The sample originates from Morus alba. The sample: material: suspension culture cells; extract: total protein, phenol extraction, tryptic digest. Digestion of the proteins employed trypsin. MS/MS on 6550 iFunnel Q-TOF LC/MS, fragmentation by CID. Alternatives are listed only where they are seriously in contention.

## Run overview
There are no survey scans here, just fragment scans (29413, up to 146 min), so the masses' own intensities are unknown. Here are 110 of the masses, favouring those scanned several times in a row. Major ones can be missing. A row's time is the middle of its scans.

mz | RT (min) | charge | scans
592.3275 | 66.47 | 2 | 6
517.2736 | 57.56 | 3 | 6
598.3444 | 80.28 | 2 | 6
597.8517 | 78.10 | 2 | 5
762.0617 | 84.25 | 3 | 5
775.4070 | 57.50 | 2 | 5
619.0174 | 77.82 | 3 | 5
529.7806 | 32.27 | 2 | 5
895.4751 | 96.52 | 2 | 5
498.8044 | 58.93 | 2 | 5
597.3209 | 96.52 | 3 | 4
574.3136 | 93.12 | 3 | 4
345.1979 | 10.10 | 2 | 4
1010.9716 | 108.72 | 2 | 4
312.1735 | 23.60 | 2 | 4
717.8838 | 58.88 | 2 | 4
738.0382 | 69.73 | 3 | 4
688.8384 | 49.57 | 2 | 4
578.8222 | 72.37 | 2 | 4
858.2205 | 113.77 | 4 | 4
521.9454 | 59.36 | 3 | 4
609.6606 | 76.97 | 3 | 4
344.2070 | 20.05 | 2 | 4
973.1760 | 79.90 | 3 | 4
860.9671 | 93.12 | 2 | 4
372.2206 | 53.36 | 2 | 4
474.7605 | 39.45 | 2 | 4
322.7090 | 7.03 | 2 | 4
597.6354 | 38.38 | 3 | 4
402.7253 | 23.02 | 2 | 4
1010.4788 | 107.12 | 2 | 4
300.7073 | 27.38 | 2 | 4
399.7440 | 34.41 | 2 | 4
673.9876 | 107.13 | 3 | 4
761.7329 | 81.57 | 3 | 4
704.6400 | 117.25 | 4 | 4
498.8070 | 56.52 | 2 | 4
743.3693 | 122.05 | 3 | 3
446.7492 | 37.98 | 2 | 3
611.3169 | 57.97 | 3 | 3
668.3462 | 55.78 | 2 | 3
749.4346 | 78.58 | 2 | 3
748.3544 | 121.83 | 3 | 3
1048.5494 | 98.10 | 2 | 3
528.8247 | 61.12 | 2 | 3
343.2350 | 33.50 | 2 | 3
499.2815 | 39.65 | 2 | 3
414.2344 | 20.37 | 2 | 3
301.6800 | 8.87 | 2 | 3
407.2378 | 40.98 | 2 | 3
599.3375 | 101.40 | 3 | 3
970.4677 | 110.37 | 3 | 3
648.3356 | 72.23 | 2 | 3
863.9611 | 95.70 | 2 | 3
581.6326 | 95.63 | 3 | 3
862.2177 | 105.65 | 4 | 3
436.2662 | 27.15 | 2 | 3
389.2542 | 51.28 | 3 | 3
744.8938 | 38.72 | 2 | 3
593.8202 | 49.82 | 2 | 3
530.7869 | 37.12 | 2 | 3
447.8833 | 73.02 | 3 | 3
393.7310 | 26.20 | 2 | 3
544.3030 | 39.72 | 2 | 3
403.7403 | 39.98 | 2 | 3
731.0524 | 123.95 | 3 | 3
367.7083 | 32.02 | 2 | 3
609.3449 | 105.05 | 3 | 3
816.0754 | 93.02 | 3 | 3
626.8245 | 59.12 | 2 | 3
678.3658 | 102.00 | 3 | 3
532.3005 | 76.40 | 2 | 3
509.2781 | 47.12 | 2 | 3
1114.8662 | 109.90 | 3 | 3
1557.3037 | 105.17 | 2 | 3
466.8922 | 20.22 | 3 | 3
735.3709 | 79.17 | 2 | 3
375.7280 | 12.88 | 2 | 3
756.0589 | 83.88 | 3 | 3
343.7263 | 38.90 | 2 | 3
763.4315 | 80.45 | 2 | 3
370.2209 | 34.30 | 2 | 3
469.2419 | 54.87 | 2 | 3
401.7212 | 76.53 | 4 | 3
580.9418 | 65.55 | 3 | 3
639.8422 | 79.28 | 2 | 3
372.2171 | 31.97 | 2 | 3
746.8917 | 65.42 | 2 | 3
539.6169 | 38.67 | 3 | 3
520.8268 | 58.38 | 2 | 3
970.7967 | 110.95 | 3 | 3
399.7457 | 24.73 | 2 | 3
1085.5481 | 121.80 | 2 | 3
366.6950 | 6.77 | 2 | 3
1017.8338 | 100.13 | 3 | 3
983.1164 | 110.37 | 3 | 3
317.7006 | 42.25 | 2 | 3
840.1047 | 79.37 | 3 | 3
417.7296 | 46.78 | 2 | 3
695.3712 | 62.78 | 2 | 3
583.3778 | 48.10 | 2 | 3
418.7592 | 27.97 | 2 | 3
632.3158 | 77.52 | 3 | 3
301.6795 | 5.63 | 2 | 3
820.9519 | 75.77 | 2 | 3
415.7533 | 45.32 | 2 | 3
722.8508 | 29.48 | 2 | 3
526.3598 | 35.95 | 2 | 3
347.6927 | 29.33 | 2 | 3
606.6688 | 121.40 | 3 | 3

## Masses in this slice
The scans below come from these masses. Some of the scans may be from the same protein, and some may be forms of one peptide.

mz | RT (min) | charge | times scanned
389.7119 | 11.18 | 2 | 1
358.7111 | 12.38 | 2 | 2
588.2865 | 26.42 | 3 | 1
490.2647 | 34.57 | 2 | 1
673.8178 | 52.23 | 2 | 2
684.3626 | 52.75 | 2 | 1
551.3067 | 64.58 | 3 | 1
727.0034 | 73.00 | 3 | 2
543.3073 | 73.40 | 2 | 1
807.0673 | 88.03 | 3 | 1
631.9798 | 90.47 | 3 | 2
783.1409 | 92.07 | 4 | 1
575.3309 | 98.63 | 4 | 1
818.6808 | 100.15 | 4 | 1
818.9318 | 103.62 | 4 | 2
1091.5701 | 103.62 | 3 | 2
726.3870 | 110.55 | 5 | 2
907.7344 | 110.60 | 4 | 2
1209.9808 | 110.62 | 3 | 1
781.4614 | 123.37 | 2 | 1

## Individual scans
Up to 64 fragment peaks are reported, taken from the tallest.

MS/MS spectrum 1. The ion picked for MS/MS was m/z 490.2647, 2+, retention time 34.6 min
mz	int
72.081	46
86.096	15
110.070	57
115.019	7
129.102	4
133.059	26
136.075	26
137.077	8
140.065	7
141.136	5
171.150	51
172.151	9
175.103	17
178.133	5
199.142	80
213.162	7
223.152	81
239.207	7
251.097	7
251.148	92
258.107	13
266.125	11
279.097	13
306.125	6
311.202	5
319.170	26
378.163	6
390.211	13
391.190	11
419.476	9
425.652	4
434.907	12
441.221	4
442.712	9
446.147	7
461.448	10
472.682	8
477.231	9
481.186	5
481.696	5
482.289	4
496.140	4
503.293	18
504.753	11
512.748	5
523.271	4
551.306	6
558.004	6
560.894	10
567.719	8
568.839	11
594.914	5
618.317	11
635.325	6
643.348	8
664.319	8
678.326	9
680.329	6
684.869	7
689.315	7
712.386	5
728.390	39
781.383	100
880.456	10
Sequence: VVYDLAGSR (prob. 99%)
Protein: Aspartic proteinase nepenthesin-1 (L484_017553, W9R017, Morus notabilis)
What each peak is:
781.38,y7
199.14,b2
171.15,a2
72.08,Imm-V
136.08,Imm-Y
319.17,y3
503.29,y5
86.10,Imm-L/I
279.10,YD internal
390.21,y4
391.19,y7^2+
618.32,y6
880.46,y8
477.23,b4
643.35,b6-H2O
137.08,Imm-Y iso1
378.16,VYD internal

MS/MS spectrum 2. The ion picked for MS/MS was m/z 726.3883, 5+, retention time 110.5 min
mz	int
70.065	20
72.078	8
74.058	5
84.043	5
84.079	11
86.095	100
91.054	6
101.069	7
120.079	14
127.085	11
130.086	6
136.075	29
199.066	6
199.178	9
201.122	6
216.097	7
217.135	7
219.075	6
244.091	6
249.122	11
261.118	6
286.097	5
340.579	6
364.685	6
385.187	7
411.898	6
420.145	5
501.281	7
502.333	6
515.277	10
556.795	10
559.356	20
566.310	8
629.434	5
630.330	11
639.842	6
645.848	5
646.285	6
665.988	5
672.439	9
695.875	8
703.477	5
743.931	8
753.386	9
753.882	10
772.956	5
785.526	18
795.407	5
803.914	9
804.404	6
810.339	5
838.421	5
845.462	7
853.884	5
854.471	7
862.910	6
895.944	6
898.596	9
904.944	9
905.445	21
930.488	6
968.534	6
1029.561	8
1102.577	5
Sequence: LIHHAVDSGVTFLDTSDLYGPFTNEILLGK(carb)ALK (prob. 35%)
Protein: NADP-dependent oxidoreductase domain-containing protein (L484_021750, W9RWG0, Morus notabilis) (or a close relative), if the peptide is right
What each peak is:
86.10,Imm-L/I
136.08,Imm-Y
559.36,y5
70.07,Imm-P
785.53,y7
120.08,Imm-F
249.12,TF internal
630.33,b12-H2O^2+
515.28,b10^2+
753.88,b14^2+ iso1
556.80,b11-H2O^2+
199.18,a2
672.44,y6
904.94,b17^2+
753.39,b14^2+
898.60,y8
803.91,b15^2+
695.88,b13^2+
1029.56,b10
743.93,y13^2+
216.10,TN internal
845.46,y15-NH3^2+
930.49,b9
244.09,NE internal
130.09,y1-NH3
201.12,VT internal
895.94,b17-H2O^2+
502.33,y4
84.04,Imm-E-H2O
838.42,b16-H2O^2+

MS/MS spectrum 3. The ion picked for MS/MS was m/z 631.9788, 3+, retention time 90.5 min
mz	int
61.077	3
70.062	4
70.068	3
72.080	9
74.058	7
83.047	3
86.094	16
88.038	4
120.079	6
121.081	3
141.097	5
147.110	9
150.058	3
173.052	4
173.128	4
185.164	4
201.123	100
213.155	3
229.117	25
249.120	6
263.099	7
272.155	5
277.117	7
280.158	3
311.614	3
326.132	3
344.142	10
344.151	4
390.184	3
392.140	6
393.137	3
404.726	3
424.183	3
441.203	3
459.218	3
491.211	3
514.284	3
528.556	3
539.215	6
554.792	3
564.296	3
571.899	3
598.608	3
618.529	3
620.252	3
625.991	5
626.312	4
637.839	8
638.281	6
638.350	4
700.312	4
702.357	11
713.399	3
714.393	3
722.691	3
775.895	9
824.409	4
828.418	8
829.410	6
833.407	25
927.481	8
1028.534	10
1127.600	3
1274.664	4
Sequence: DLDFEFVTVDLSTGAHK (prob. 99%)
Protein: glutathione transferase (L484_009076, W9QLQ7, Morus notabilis)
What each peak is:
201.12,a2
229.12,b2
833.41,y15^2+
86.09,Imm-L/I
702.36,y13^2+
344.14,b3
1028.53,y10
72.08,Imm-V
775.90,y14^2+
828.42,y8
637.84,y12^2+
927.48,y9
277.12,FE internal
539.22,DFEF internal
120.08,Imm-F
249.12,FE-CO internal
392.14,DFE internal
88.04,a1
1274.66,y12
824.41,y15-H2O^2+
564.30,y11^2+
326.13,b3-H2O
424.18,FEF internal
620.25,b5
491.21,b4
1127.60,y11
713.40,y7

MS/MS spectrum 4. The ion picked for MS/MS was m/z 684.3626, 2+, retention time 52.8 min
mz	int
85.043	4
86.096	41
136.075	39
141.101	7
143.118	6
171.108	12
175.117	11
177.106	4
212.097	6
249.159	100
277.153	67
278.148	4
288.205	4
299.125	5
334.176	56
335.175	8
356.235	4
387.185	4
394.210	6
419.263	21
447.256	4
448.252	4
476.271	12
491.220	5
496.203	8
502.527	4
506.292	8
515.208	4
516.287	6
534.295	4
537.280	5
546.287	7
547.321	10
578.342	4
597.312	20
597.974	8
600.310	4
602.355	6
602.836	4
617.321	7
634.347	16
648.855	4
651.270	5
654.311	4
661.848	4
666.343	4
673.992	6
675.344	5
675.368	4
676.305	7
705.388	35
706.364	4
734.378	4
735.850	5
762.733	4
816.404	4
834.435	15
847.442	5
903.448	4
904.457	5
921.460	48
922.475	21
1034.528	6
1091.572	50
Sequence: YIGLSEASASTIR (prob. 99%)
Protein: NADP-dependent oxidoreductase domain-containing protein (L484_021750, W9RWG0, Morus notabilis)
What each peak is:
249.16,a2
277.15,b2
334.18,b3
1091.57,y11
921.46,y9
86.10,Imm-L/I
136.08,Imm-Y
705.39,y7
419.26,a4
634.35,y6
834.44,y8
175.12,y1
547.32,y5
546.29,y11^2+
617.32,y6-NH3
1034.53,y10
516.29,b5-H2O
537.28,y11-H2O^2+
447.26,b4
288.21,y2
734.38,b7
602.84,y12^2+
387.19,GLSE internal
903.45,y9-H2O
675.37,prec-H2O^2+
534.30,b5

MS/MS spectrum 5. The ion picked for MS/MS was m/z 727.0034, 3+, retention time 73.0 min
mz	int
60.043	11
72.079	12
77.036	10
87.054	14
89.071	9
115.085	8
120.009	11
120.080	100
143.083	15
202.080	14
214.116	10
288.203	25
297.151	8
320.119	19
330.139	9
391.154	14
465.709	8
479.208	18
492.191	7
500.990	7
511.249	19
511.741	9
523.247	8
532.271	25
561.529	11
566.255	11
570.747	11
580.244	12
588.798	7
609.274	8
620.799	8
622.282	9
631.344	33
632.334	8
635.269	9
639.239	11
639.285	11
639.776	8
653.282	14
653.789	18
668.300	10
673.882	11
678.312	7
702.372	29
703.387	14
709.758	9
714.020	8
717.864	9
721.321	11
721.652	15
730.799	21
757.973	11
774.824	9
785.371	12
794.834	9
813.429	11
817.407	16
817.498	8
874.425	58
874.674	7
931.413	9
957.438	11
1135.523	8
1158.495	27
Sequence: AAAALHDC(cam)FSNFGDAVDEIR (prob. 99%)
Protein: 21 kDa protein (L484_011998, W9RGV6, Morus notabilis)
What each peak is:
120.08,Imm-F
874.43,y8
631.34,y5
702.37,y6
1158.50,b11
532.27,y4
288.20,y2
730.80,b14-NH3^2+
511.25,y9^2+
653.79,b12^2+ iso1
479.21,b9^2+
817.41,y7
721.65,prec-NH3^3+ iso1
143.08,b2
202.08,SN internal
87.05,Imm-N
653.28,b12^2+
72.08,Imm-V
570.75,b11-H2O^2+
60.04,Imm-S
957.44,b9
721.32,prec-NH3^3+
214.12,b3
774.82,b15^2+
1135.52,y10
115.09,a2

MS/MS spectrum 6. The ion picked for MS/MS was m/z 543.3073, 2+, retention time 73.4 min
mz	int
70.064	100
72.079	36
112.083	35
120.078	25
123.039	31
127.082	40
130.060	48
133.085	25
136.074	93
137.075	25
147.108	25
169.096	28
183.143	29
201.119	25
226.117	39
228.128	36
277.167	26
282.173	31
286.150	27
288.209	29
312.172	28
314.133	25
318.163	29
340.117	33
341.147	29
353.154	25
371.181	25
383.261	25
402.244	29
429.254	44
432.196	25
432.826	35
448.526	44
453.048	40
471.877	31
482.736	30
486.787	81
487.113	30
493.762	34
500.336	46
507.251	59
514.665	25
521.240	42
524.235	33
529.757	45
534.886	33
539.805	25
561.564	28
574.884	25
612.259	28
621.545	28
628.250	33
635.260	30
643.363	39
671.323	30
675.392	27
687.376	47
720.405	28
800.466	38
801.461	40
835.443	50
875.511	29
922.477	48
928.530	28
Sequence: not identified

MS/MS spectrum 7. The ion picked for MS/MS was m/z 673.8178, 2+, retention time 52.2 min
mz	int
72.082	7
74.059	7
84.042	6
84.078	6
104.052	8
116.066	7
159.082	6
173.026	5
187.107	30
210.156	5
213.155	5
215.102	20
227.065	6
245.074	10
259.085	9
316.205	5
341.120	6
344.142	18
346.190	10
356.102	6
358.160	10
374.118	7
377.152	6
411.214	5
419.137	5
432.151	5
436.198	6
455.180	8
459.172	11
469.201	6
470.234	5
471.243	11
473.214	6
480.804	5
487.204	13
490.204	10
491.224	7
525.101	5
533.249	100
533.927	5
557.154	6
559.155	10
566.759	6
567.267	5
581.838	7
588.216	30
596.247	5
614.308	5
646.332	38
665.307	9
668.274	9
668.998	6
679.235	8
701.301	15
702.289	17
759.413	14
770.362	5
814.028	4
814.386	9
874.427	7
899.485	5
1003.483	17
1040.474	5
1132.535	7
Sequence: DVEDEIIPTC(cam)R (prob. 90%) / DVEEDIIPTC(cam)R (prob. 10%)
Protein: NADP-dependent oxidoreductase domain-containing protein (L484_021750, W9RWG0, Morus notabilis)
What each peak is for the first candidate:
533.25,y4
646.33,y5
588.22,b5
187.11,a2
215.10,b2
344.14,b3
1003.48,y8
701.30,b6
759.41,y6
487.20,EDEI internal
459.17,b4
471.24,DEII internal
245.07,ED internal
358.16,DEI internal
814.39,b7
665.31,prec-NH3^2+
374.12,EDE internal
74.06,Imm-T
72.08,Imm-V
1132.54,y9
227.07,ED-H2O internal
436.20,y3
566.76,y9^2+

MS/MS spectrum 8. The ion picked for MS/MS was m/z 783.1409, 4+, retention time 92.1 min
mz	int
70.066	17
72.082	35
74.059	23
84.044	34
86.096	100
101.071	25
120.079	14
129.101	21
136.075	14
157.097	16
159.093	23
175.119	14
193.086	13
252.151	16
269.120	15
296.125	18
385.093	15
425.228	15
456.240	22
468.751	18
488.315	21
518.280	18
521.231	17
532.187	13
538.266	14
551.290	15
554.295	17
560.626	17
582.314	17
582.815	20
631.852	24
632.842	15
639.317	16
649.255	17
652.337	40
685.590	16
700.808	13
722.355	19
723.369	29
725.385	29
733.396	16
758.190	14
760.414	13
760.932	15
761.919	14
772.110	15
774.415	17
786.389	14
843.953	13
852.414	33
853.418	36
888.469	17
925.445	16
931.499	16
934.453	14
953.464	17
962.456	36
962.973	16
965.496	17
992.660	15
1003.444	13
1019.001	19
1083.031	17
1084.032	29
Sequence: KLEHLPSMVAGVWSDDSALQLEATTQFR (prob. 90%)
Protein: Importin subunit alpha (L484_006217, W9R5N1, Morus notabilis)
What each peak is:
86.10,Imm-L/I
652.34,y5
962.46,b18^2+
853.42,y7 iso1
72.08,Imm-V
84.04,Imm-E-H2O
852.41,y7
723.37,y6
101.07,Imm-Q
631.85,b12^2+
74.06,Imm-T
159.09,Imm-W
129.10,GV-CO internal
582.82,b11^2+ iso1
722.36,b20^3+
1019.00,b19^2+
468.75,b8^2+
518.28,b9^2+
582.31,b11^2+
1083.03,b20^2+
965.50,y8
953.46,b18-H2O^2+
70.07,Imm-P
925.45,y16-H2O^2+
157.10,GV internal
551.29,y4
175.12,y1
120.08,Imm-F
538.27,y9-H2O^2+
934.45,y16^2+

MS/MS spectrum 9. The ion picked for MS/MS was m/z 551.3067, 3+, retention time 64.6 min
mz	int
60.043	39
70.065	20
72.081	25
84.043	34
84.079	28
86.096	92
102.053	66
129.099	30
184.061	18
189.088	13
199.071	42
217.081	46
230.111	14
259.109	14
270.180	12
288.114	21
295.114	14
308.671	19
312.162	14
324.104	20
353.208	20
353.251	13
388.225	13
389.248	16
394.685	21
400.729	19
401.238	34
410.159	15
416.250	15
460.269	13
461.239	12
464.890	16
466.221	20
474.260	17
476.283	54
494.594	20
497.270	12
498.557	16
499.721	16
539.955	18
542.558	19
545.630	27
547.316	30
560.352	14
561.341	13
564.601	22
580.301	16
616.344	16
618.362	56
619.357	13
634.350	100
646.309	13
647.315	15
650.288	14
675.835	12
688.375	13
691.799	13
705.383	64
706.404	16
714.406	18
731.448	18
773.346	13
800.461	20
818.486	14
Compared with scan 4, the neutral mass is about 284.19 Da heavier. Shared peaks include scan 4's y5, y6 and y7. Shifted by that mass: scan 4's b2 to 561.34 (b4 here), b3 to 618.36 (b5 here), b4 to 731.45 (b6 here), b5 to 818.49 (b7 here).
Sequence: (carb)-IKYIGLSEASASTIR (prob. 65%) / IK(carb)YIGLSEASASTIR (prob. 10%)
Protein: NADP-dependent oxidoreductase domain-containing protein (L484_021750, W9RWG0, Morus notabilis), if the peptide is right
What each peak is for the first candidate:
634.35,y6
86.10,Imm-L/I
705.38,y7
618.36,b5
476.28,y4
217.08,SE internal
199.07,SE-H2O internal
60.04,Imm-S
547.32,y5
545.63,prec-NH3^3+
800.46,b7-H2O
308.67,y6-H2O^2+
731.45,b6
714.41,b6-NH3
474.26,b8^2+
616.34,y6-H2O
389.25,y3
580.30,b11-NH3^2+
818.49,b7
688.38,y7-NH3
189.09,ST internal
561.34,b4
675.84,y13-NH3^2+
461.24,y9^2+

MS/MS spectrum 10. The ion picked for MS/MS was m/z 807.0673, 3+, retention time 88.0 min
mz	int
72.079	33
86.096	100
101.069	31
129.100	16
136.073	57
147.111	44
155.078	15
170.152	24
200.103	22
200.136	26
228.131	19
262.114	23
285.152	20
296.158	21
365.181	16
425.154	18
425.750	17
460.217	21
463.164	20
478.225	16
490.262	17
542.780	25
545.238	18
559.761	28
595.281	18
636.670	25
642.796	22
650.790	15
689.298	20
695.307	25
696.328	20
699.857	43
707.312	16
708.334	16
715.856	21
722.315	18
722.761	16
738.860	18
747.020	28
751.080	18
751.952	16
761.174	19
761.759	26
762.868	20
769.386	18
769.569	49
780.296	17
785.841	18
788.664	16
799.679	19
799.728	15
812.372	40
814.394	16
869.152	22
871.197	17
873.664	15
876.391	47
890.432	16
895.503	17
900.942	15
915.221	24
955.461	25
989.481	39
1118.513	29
Sequence: NLGNTGGVNQYAQLIDDAEGLEK (prob. 90%)
Protein: Importin subunit alpha (L484_006217, W9R5N1, Morus notabilis)
What each peak is:
86.10,Imm-L/I
136.07,Imm-Y
876.39,y8
147.11,y1
989.48,y9
72.08,Imm-V
101.07,Imm-Q
1118.51,b11
200.14,a2
955.46,b10
542.78,y10-H2O^2+
696.33,b8-NH3
285.15,b3
228.13,b2
129.10,y1-H2O

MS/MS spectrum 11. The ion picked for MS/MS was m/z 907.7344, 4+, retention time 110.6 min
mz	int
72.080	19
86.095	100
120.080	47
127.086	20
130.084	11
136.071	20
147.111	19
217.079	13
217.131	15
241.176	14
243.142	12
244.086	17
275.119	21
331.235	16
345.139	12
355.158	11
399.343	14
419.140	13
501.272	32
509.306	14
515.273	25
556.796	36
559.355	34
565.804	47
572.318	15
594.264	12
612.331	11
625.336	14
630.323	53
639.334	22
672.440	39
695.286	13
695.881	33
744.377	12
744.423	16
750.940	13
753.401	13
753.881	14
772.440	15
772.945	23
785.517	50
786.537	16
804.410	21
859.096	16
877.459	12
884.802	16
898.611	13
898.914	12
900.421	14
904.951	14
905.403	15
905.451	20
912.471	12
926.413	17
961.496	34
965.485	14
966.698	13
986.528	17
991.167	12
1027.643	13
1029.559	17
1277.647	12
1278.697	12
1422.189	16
Sequence: LIHHAVDSGVTFLDTSDLYGPFTNEILLGK(carb)ALK (prob. 90%)
Protein: NADP-dependent oxidoreductase domain-containing protein (L484_021750, W9RWG0, Morus notabilis) (or a close relative)
What each peak is:
86.10,Imm-L/I
630.32,b12-H2O^2+
785.52,y7
120.08,Imm-F
565.80,b11^2+
672.44,y6
556.80,b11-H2O^2+
559.36,y5
961.50,b18^2+
695.88,b13^2+
515.27,b10^2+
772.95,y14^2+ iso1
639.33,b12^2+
905.45,b17^2+ iso1
147.11,y1
72.08,Imm-V
986.53,y27^3+
1029.56,b10
331.24,y3
1422.19,b26^2+
772.44,y14^2+
904.95,b17^2+
753.40,b14^2+
1027.64,y9
419.14,DTSD internal
898.61,y8
217.08,DT internal
1277.65,b12
744.38,b14-H2O^2+
345.14,TNE internal
912.47,b9-H2O
130.08,y1-NH3

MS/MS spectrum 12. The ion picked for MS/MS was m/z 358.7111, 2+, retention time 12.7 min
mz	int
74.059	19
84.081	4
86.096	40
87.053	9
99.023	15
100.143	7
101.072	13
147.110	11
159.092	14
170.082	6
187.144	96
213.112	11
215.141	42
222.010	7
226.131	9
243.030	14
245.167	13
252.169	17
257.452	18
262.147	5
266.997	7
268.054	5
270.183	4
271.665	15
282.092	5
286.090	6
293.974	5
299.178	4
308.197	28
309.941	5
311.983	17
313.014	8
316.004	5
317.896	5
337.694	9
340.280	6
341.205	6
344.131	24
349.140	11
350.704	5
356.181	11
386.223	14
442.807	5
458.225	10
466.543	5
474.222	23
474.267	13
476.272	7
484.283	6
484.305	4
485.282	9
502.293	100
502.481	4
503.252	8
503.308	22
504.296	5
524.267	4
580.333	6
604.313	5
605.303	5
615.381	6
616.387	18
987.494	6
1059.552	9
Sequence: unknown

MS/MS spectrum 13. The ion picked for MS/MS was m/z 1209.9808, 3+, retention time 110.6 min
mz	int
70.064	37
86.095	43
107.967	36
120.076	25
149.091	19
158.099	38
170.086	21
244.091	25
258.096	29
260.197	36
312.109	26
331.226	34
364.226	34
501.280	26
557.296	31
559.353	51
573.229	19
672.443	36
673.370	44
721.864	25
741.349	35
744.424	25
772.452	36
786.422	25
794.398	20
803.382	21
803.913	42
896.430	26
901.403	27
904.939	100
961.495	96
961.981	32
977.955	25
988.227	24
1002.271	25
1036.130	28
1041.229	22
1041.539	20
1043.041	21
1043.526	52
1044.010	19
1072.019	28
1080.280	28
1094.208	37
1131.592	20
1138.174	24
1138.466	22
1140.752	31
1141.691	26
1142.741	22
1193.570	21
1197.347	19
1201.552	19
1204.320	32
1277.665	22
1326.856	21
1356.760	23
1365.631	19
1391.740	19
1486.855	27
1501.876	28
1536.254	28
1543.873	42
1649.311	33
Sequence: LIHHAVDSGVTFLDTSDLYGPFTNEILLGK(carb)ALK (prob. 40%)
Protein: NADP-dependent oxidoreductase domain-containing protein (L484_021750, W9RWG0, Morus notabilis) (or a close relative), if the peptide is right
What each peak is:
904.94,b17^2+
961.50,b18^2+
559.35,y5
86.10,Imm-L/I
803.91,b15^2+
1543.87,y14
70.06,Imm-P
260.20,y2
672.44,y6
772.45,y14^2+
331.23,y3
364.23,b3
1649.31,b30^2+
1204.32,prec-NH3^3+
1486.86,y13
1141.69,y10
786.42,b7
1277.67,b12
1193.57,b22^2+
1365.63,b25^2+

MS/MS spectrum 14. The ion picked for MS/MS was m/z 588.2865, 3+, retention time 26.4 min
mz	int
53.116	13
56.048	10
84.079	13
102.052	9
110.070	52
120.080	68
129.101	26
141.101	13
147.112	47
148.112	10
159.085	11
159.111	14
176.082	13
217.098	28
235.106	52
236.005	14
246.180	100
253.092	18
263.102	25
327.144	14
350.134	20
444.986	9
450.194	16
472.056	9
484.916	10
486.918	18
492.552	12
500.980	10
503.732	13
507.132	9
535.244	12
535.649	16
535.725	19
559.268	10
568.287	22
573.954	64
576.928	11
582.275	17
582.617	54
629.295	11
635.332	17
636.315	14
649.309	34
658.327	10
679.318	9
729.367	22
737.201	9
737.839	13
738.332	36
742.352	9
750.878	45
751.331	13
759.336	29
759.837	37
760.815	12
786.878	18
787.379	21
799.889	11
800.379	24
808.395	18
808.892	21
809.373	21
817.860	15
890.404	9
Sequence: no peptide assigned

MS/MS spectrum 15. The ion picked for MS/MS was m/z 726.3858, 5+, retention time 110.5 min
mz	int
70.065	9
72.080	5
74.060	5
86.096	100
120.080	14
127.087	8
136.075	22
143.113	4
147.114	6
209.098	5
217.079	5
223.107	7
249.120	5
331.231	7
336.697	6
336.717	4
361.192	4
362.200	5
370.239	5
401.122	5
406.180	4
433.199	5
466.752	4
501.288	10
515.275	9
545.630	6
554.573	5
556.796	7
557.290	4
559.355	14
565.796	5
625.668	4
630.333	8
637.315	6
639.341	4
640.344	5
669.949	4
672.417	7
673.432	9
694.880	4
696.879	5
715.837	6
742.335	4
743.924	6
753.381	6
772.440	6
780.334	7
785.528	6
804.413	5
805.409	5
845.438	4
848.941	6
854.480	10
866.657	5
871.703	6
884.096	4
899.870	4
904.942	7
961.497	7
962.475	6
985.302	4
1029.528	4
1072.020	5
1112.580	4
Sequence: LIHHAVDSGVTFLDTSDLYGPFTNEILLGK(carb)ALK (prob. 40%)
Protein: NADP-dependent oxidoreductase domain-containing protein (L484_021750, W9RWG0, Morus notabilis) (or a close relative), if the peptide is right
What each peak is:
86.10,Imm-L/I
136.08,Imm-Y
120.08,Imm-F
559.36,y5
501.29,b4
515.28,b10^2+
70.07,Imm-P
630.33,b12-H2O^2+
331.23,y3
961.50,b18^2+
904.94,b17^2+
556.80,b11-H2O^2+
743.92,y13^2+
147.11,y1
785.53,y7
772.44,y14^2+
753.38,b14^2+
249.12,TF internal
74.06,y1^2+
217.08,DT internal
72.08,Imm-V
565.80,b11^2+
1112.58,b11-H2O
1029.53,b10
639.34,b12^2+
336.72,y6^2+

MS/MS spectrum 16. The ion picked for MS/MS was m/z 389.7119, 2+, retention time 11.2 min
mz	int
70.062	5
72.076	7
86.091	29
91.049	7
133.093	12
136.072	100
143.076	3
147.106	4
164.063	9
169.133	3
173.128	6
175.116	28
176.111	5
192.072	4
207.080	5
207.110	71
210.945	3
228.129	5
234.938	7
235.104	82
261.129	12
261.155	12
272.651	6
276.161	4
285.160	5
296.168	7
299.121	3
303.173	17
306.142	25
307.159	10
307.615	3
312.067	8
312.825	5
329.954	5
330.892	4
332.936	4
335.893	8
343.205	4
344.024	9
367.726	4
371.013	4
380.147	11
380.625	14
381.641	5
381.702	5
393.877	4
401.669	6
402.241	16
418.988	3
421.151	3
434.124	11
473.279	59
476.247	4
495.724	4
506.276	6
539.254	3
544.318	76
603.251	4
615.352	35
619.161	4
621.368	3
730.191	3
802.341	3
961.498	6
Sequence: YAAAVQR (prob. 90%)
Protein: 21 kDa protein (L484_011998, W9RGV6, Morus notabilis)
What each peak is:
136.07,Imm-Y
235.10,b2
544.32,y5
207.11,a2
473.28,y4
615.35,y6
175.12,y1
306.14,b3
303.17,y2
402.24,y3
476.25,b5

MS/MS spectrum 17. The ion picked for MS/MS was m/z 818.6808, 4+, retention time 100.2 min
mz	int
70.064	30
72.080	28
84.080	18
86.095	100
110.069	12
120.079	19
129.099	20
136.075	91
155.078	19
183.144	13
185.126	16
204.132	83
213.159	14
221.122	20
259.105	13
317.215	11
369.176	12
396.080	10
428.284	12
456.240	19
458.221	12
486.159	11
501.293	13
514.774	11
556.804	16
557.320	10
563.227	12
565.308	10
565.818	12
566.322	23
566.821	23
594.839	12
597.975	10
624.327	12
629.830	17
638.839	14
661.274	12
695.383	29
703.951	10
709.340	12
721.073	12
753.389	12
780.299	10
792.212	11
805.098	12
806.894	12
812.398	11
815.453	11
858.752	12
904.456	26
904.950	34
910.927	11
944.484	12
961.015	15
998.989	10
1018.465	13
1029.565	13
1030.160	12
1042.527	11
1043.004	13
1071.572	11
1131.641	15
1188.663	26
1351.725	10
Sequence: LIHHAVNSGVTFLDTSDIYGPFTNEILLGK (prob. 90%)
Protein: NADP-dependent oxidoreductase domain-containing protein (L484_021750, W9RWG0, Morus notabilis)
What each peak is:
86.10,Imm-L/I
136.08,Imm-Y
204.13,y2
904.95,b17^2+ iso1
70.06,Imm-P
695.38,b13^2+
72.08,Imm-V
1188.66,y11
904.46,b17^2+
566.82,y10^2+ iso1
566.32,y10^2+
456.24,b9-H2O^2+
120.08,Imm-F
84.08,Imm-K-NH3
629.83,b12-H2O^2+
556.80,b11-NH3^2+
1131.64,y10
638.84,b12^2+
259.11,NSG internal
501.29,b4
594.84,y11^2+
110.07,Imm-H
458.22,TNEI internal
317.22,y3
1042.53,b19^2+
565.31,b11^2+
1351.73,y12
557.32,y10-H2O^2+

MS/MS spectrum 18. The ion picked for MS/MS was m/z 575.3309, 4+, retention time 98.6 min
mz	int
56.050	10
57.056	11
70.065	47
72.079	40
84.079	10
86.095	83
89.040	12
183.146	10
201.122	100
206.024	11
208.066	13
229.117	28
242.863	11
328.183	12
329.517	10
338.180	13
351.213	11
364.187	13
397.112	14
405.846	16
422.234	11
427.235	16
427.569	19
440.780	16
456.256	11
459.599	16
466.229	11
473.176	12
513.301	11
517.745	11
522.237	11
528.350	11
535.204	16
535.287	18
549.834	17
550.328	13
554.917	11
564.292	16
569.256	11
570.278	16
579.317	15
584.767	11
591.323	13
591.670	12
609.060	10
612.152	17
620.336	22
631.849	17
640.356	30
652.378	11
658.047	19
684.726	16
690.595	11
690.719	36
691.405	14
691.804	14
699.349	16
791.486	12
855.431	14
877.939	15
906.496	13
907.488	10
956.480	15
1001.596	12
Sequence: DLVLSHGALIPLLTQLNEHSK (prob. 90%)
Protein: Importin subunit alpha (L484_005600, W9R2W6, Morus notabilis)
What each peak is:
201.12,a2
86.10,Imm-L/I
70.07,Imm-P
72.08,Imm-V
690.72,y19^3+
640.36,y11^2+
229.12,b2
427.57,y11^3+ iso1
535.29,y9^2+
631.85,y11-NH3^2+
427.24,y11^3+
956.48,y8
855.43,y7
364.19,y6^2+
906.50,b9
338.18,LSH internal
1001.60,b10-H2O
328.18,b3
84.08,Imm-K-NH3

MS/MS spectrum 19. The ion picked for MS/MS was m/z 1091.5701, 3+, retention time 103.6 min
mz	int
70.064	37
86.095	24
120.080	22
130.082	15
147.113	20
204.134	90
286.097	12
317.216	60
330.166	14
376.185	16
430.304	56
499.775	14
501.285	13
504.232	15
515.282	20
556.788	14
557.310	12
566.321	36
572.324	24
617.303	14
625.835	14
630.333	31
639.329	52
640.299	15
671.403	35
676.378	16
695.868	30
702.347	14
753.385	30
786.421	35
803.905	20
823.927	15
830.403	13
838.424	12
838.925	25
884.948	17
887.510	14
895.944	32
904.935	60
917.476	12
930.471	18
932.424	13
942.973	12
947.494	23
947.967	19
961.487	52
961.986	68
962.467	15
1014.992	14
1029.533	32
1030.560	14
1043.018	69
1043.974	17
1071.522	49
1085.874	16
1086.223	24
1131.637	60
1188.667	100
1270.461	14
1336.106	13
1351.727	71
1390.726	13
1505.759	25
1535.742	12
Compared with scan 11, this peptide measures about 355.22 Da lighter. Shared peaks include scan 11's b10^2+, b12^2+, b13^2+, b14^2+, b17^2+, b18^2+ and y1. Shifted by that mass: that scan's y5 to 204.13 (y2 here), y6 to 317.22 (y3 here), y7 to 430.30 (y4 here).
Sequence: LIHHAVDSGVTFLDTSDLYGPFTNEILLGK (prob. 99%)
Protein: NADP-dependent oxidoreductase domain-containing protein (L484_021750, W9RWG0, Morus notabilis) (or a close relative)
What each peak is:
1188.67,y11
204.13,y2
1351.73,y12
1043.02,b19^2+
961.99,b18^2+ iso1
1131.64,y10
317.22,y3
904.94,b17^2+
430.30,y4
961.49,b18^2+
639.33,b12^2+
1071.52,b20^2+
70.06,Imm-P
566.32,y10^2+
786.42,b7
671.40,b6
1029.53,b10
895.94,b17-H2O^2+
630.33,b12-H2O^2+
695.87,b13^2+
753.39,b14^2+
1505.76,b14
86.10,Imm-L/I
572.32,b5
120.08,Imm-F
803.91,b15^2+
515.28,b10^2+
147.11,y1
930.47,b9
676.38,y12^2+
376.19,FLD internal
1085.87,prec-NH3^3+
887.51,y8
330.17,LDT internal
556.79,b11-H2O^2+
501.29,b4
1390.73,b13
838.42,b16-H2O^2+
557.31,y10-H2O^2+

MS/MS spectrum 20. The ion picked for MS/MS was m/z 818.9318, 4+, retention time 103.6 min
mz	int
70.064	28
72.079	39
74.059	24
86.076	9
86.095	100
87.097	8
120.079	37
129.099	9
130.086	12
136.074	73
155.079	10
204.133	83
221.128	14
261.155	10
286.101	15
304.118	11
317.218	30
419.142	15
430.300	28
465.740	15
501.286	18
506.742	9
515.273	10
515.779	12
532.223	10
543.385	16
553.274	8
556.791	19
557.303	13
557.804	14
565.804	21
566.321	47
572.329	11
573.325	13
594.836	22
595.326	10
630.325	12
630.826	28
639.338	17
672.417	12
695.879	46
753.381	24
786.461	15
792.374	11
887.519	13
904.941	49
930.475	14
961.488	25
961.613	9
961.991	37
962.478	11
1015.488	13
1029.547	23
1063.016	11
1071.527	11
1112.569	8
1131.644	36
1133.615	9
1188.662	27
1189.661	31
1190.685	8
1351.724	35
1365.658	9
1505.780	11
The same neutral mass as scan 19, at another charge and at about the same time. The peaks in common include that scan's y2, y3, y4, y8, y10, y10^2+, y11 and y12.
Sequence: LIHHAVDSGVTFLDTSDLYGPFTNEILLGK (prob. 99%)
Protein: NADP-dependent oxidoreductase domain-containing protein (L484_021750, W9RWG0, Morus notabilis) (or a close relative)
What each peak is:
86.10,Imm-L/I
204.13,y2
136.07,Imm-Y
904.94,b17^2+
566.32,y10^2+
695.88,b13^2+
72.08,Imm-V
120.08,Imm-F
961.99,b18^2+ iso1
1131.64,y10
1351.72,y12
1189.66,y11 iso1
317.22,y3
430.30,y4
70.06,Imm-P
1188.66,y11
961.49,b18^2+
74.06,y1^2+
753.38,b14^2+
1029.55,b10
594.84,y11^2+
565.80,b11^2+
556.79,b11-H2O^2+
501.29,b4
639.34,b12^2+
543.39,y5
419.14,DTSD internal
786.46,y7
465.74,b9^2+
930.48,b9
557.80,y10-NH3^2+
887.52,y8
630.33,b12-H2O^2+
672.42,y6
130.09,y1-NH3
515.78,b10^2+ iso1
1505.78,b14
572.33,b5
1071.53,b20^2+
515.27,b10^2+
1365.66,b25^2+
87.10,Imm-L/I iso1
1112.57,b11-H2O

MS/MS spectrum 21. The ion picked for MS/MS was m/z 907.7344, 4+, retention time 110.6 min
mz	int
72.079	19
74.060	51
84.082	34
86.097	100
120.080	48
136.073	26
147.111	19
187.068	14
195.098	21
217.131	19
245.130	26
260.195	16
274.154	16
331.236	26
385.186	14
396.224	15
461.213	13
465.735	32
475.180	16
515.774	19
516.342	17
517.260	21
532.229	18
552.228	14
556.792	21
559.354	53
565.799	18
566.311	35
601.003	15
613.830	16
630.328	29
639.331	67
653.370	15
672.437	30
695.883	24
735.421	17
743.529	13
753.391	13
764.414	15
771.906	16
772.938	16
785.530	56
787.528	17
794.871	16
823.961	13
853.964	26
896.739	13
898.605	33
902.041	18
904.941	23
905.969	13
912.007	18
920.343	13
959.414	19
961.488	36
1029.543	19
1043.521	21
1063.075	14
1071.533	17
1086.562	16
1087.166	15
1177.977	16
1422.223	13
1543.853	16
The same precursor as scan 11 and at about the same time. Recurring here: that scan's b17^2+, b18^2+, y1, y3, y5, y6, y7 and y8.
Sequence: LIHHAVDSGVTFLDTSDLYGPFTNEILLGK(carb)ALK (prob. 85%)
Protein: NADP-dependent oxidoreductase domain-containing protein (L484_021750, W9RWG0, Morus notabilis) (or a close relative)
What each peak is:
86.10,Imm-L/I
639.33,b12^2+
785.53,y7
559.35,y5
74.06,y1^2+
120.08,Imm-F
961.49,b18^2+
84.08,Imm-K-NH3
898.61,y8
465.74,b9^2+
672.44,y6
630.33,b12-H2O^2+
136.07,Imm-Y
853.96,y15^2+
331.24,y3
695.88,b13^2+
904.94,b17^2+
556.79,b11-H2O^2+
1029.54,b10
147.11,y1
72.08,Imm-V
565.80,b11^2+
1071.53,b20^2+
735.42,y13-NH3^2+
1543.85,y14
260.20,y2
753.39,b14^2+
1422.22,b26^2+

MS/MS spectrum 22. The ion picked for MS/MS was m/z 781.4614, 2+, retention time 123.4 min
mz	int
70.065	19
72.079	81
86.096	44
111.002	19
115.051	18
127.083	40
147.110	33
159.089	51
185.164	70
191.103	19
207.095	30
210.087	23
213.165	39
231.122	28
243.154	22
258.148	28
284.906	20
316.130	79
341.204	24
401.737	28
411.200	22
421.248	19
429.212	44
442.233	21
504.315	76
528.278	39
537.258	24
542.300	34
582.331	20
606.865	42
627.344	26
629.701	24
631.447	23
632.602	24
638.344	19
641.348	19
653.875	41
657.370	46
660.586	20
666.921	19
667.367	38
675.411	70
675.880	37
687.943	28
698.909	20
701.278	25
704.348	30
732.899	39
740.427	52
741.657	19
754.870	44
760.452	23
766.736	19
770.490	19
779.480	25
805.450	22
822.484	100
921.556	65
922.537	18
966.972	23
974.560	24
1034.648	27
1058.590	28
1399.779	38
Sequence: LVWELVFK(carb)PLFK (prob. 90%)
Protein: glutathione transferase (L484_009076, W9QLQ7, Morus notabilis)
What each peak is:
822.48,y6
72.08,Imm-V
504.32,y4
185.16,a2
675.41,y5
921.56,y7
740.43,b6
159.09,Imm-W
429.21,WEL internal
86.10,Imm-L/I
528.28,b4
147.11,y1
1058.59,b8
1034.65,y8
805.45,y6-NH3
411.20,WEL-H2O internal
582.33,y9^2+
70.07,Imm-P

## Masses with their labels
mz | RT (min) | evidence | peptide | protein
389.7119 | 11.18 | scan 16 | YAAAVQR | 21 kDa protein (W9RGV6)
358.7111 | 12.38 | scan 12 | unknown | -
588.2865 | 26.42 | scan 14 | unknown | -
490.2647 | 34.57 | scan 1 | VVYDLAGSR | Aspartic proteinase nepenthesin-1 (W9R017)
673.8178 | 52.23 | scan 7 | DVEDEIIPTC(cam)R | NADP-dependent oxidoreductase domain-containing protein (W9RWG0)
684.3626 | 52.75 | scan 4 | YIGLSEASASTIR | NADP-dependent oxidoreductase domain-containing protein (W9RWG0)
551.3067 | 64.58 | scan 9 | (carb)-IKYIGLSEASASTIR (uncertain) | NADP-dependent oxidoreductase domain-containing protein (W9RWG0), if the peptide is right
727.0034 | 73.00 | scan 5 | AAAALHDC(cam)FSNFGDAVDEIR | 21 kDa protein (W9RGV6)
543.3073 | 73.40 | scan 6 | unknown | -
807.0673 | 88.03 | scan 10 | NLGNTGGVNQYAQLIDDAEGLEK | Importin subunit alpha (W9R5N1)
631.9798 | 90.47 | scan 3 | DLDFEFVTVDLSTGAHK | glutathione transferase (W9QLQ7)
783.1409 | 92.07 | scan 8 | KLEHLPSMVAGVWSDDSALQLEATTQFR | Importin subunit alpha (W9R5N1)
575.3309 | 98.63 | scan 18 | DLVLSHGALIPLLTQLNEHSK | Importin subunit alpha (W9R2W6)
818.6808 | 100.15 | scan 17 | LIHHAVNSGVTFLDTSDIYGPFTNEILLGK | NADP-dependent oxidoreductase domain-containing protein (W9RWG0)
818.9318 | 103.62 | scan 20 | LIHHAVDSGVTFLDTSDLYGPFTNEILLGK | NADP-dependent oxidoreductase domain-containing protein (W9RWG0) (or a close relative)
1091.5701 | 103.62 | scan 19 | LIHHAVDSGVTFLDTSDLYGPFTNEILLGK | NADP-dependent oxidoreductase domain-containing protein (W9RWG0) (or a close relative)
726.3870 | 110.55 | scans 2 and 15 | LIHHAVDSGVTFLDTSDLYGPFTNEILLGK(carb)ALK (only a guess) | NADP-dependent oxidoreductase domain-containing protein (W9RWG0) (or a close relative), if the peptide is right
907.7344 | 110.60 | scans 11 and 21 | LIHHAVDSGVTFLDTSDLYGPFTNEILLGK(carb)ALK | NADP-dependent oxidoreductase domain-containing protein (W9RWG0) (or a close relative)
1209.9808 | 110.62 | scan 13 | LIHHAVDSGVTFLDTSDLYGPFTNEILLGK(carb)ALK (only a guess) | NADP-dependent oxidoreductase domain-containing protein (W9RWG0) (or a close relative), if the peptide is right
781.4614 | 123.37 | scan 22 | LVWELVFK(carb)PLFK | glutathione transferase (W9QLQ7)

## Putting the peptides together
- Scans 3 and 22: 2 peptides of glutathione transferase (L484_009076, W9QLQ7, Morus notabilis). These scans cover residues 26-42 and 159-170 of its 257 residues.
- Scans 4, 7, 11, 17, 19, 20 and 21: 5 peptides of NADP-dependent oxidoreductase domain-containing protein (L484_021750, W9RWG0, Morus notabilis). These scans cover residues 42-74, 180-192 and 213-223 of its 369 residues. 2 of the peptides could also come from a close relative. Scans 2, 9, 13 and 15 may belong here too.
- Scans 5 and 16: 2 peptides of 21 kDa protein (L484_011998, W9RGV6, Morus notabilis). These scans cover residues 66-72 and 111-130 of its 216 residues.
- Scans 8 and 10: 2 peptides of Importin subunit alpha (L484_006217, W9R5N1, Morus notabilis). These scans cover residues 70-97 and 448-470 of its 530 residues.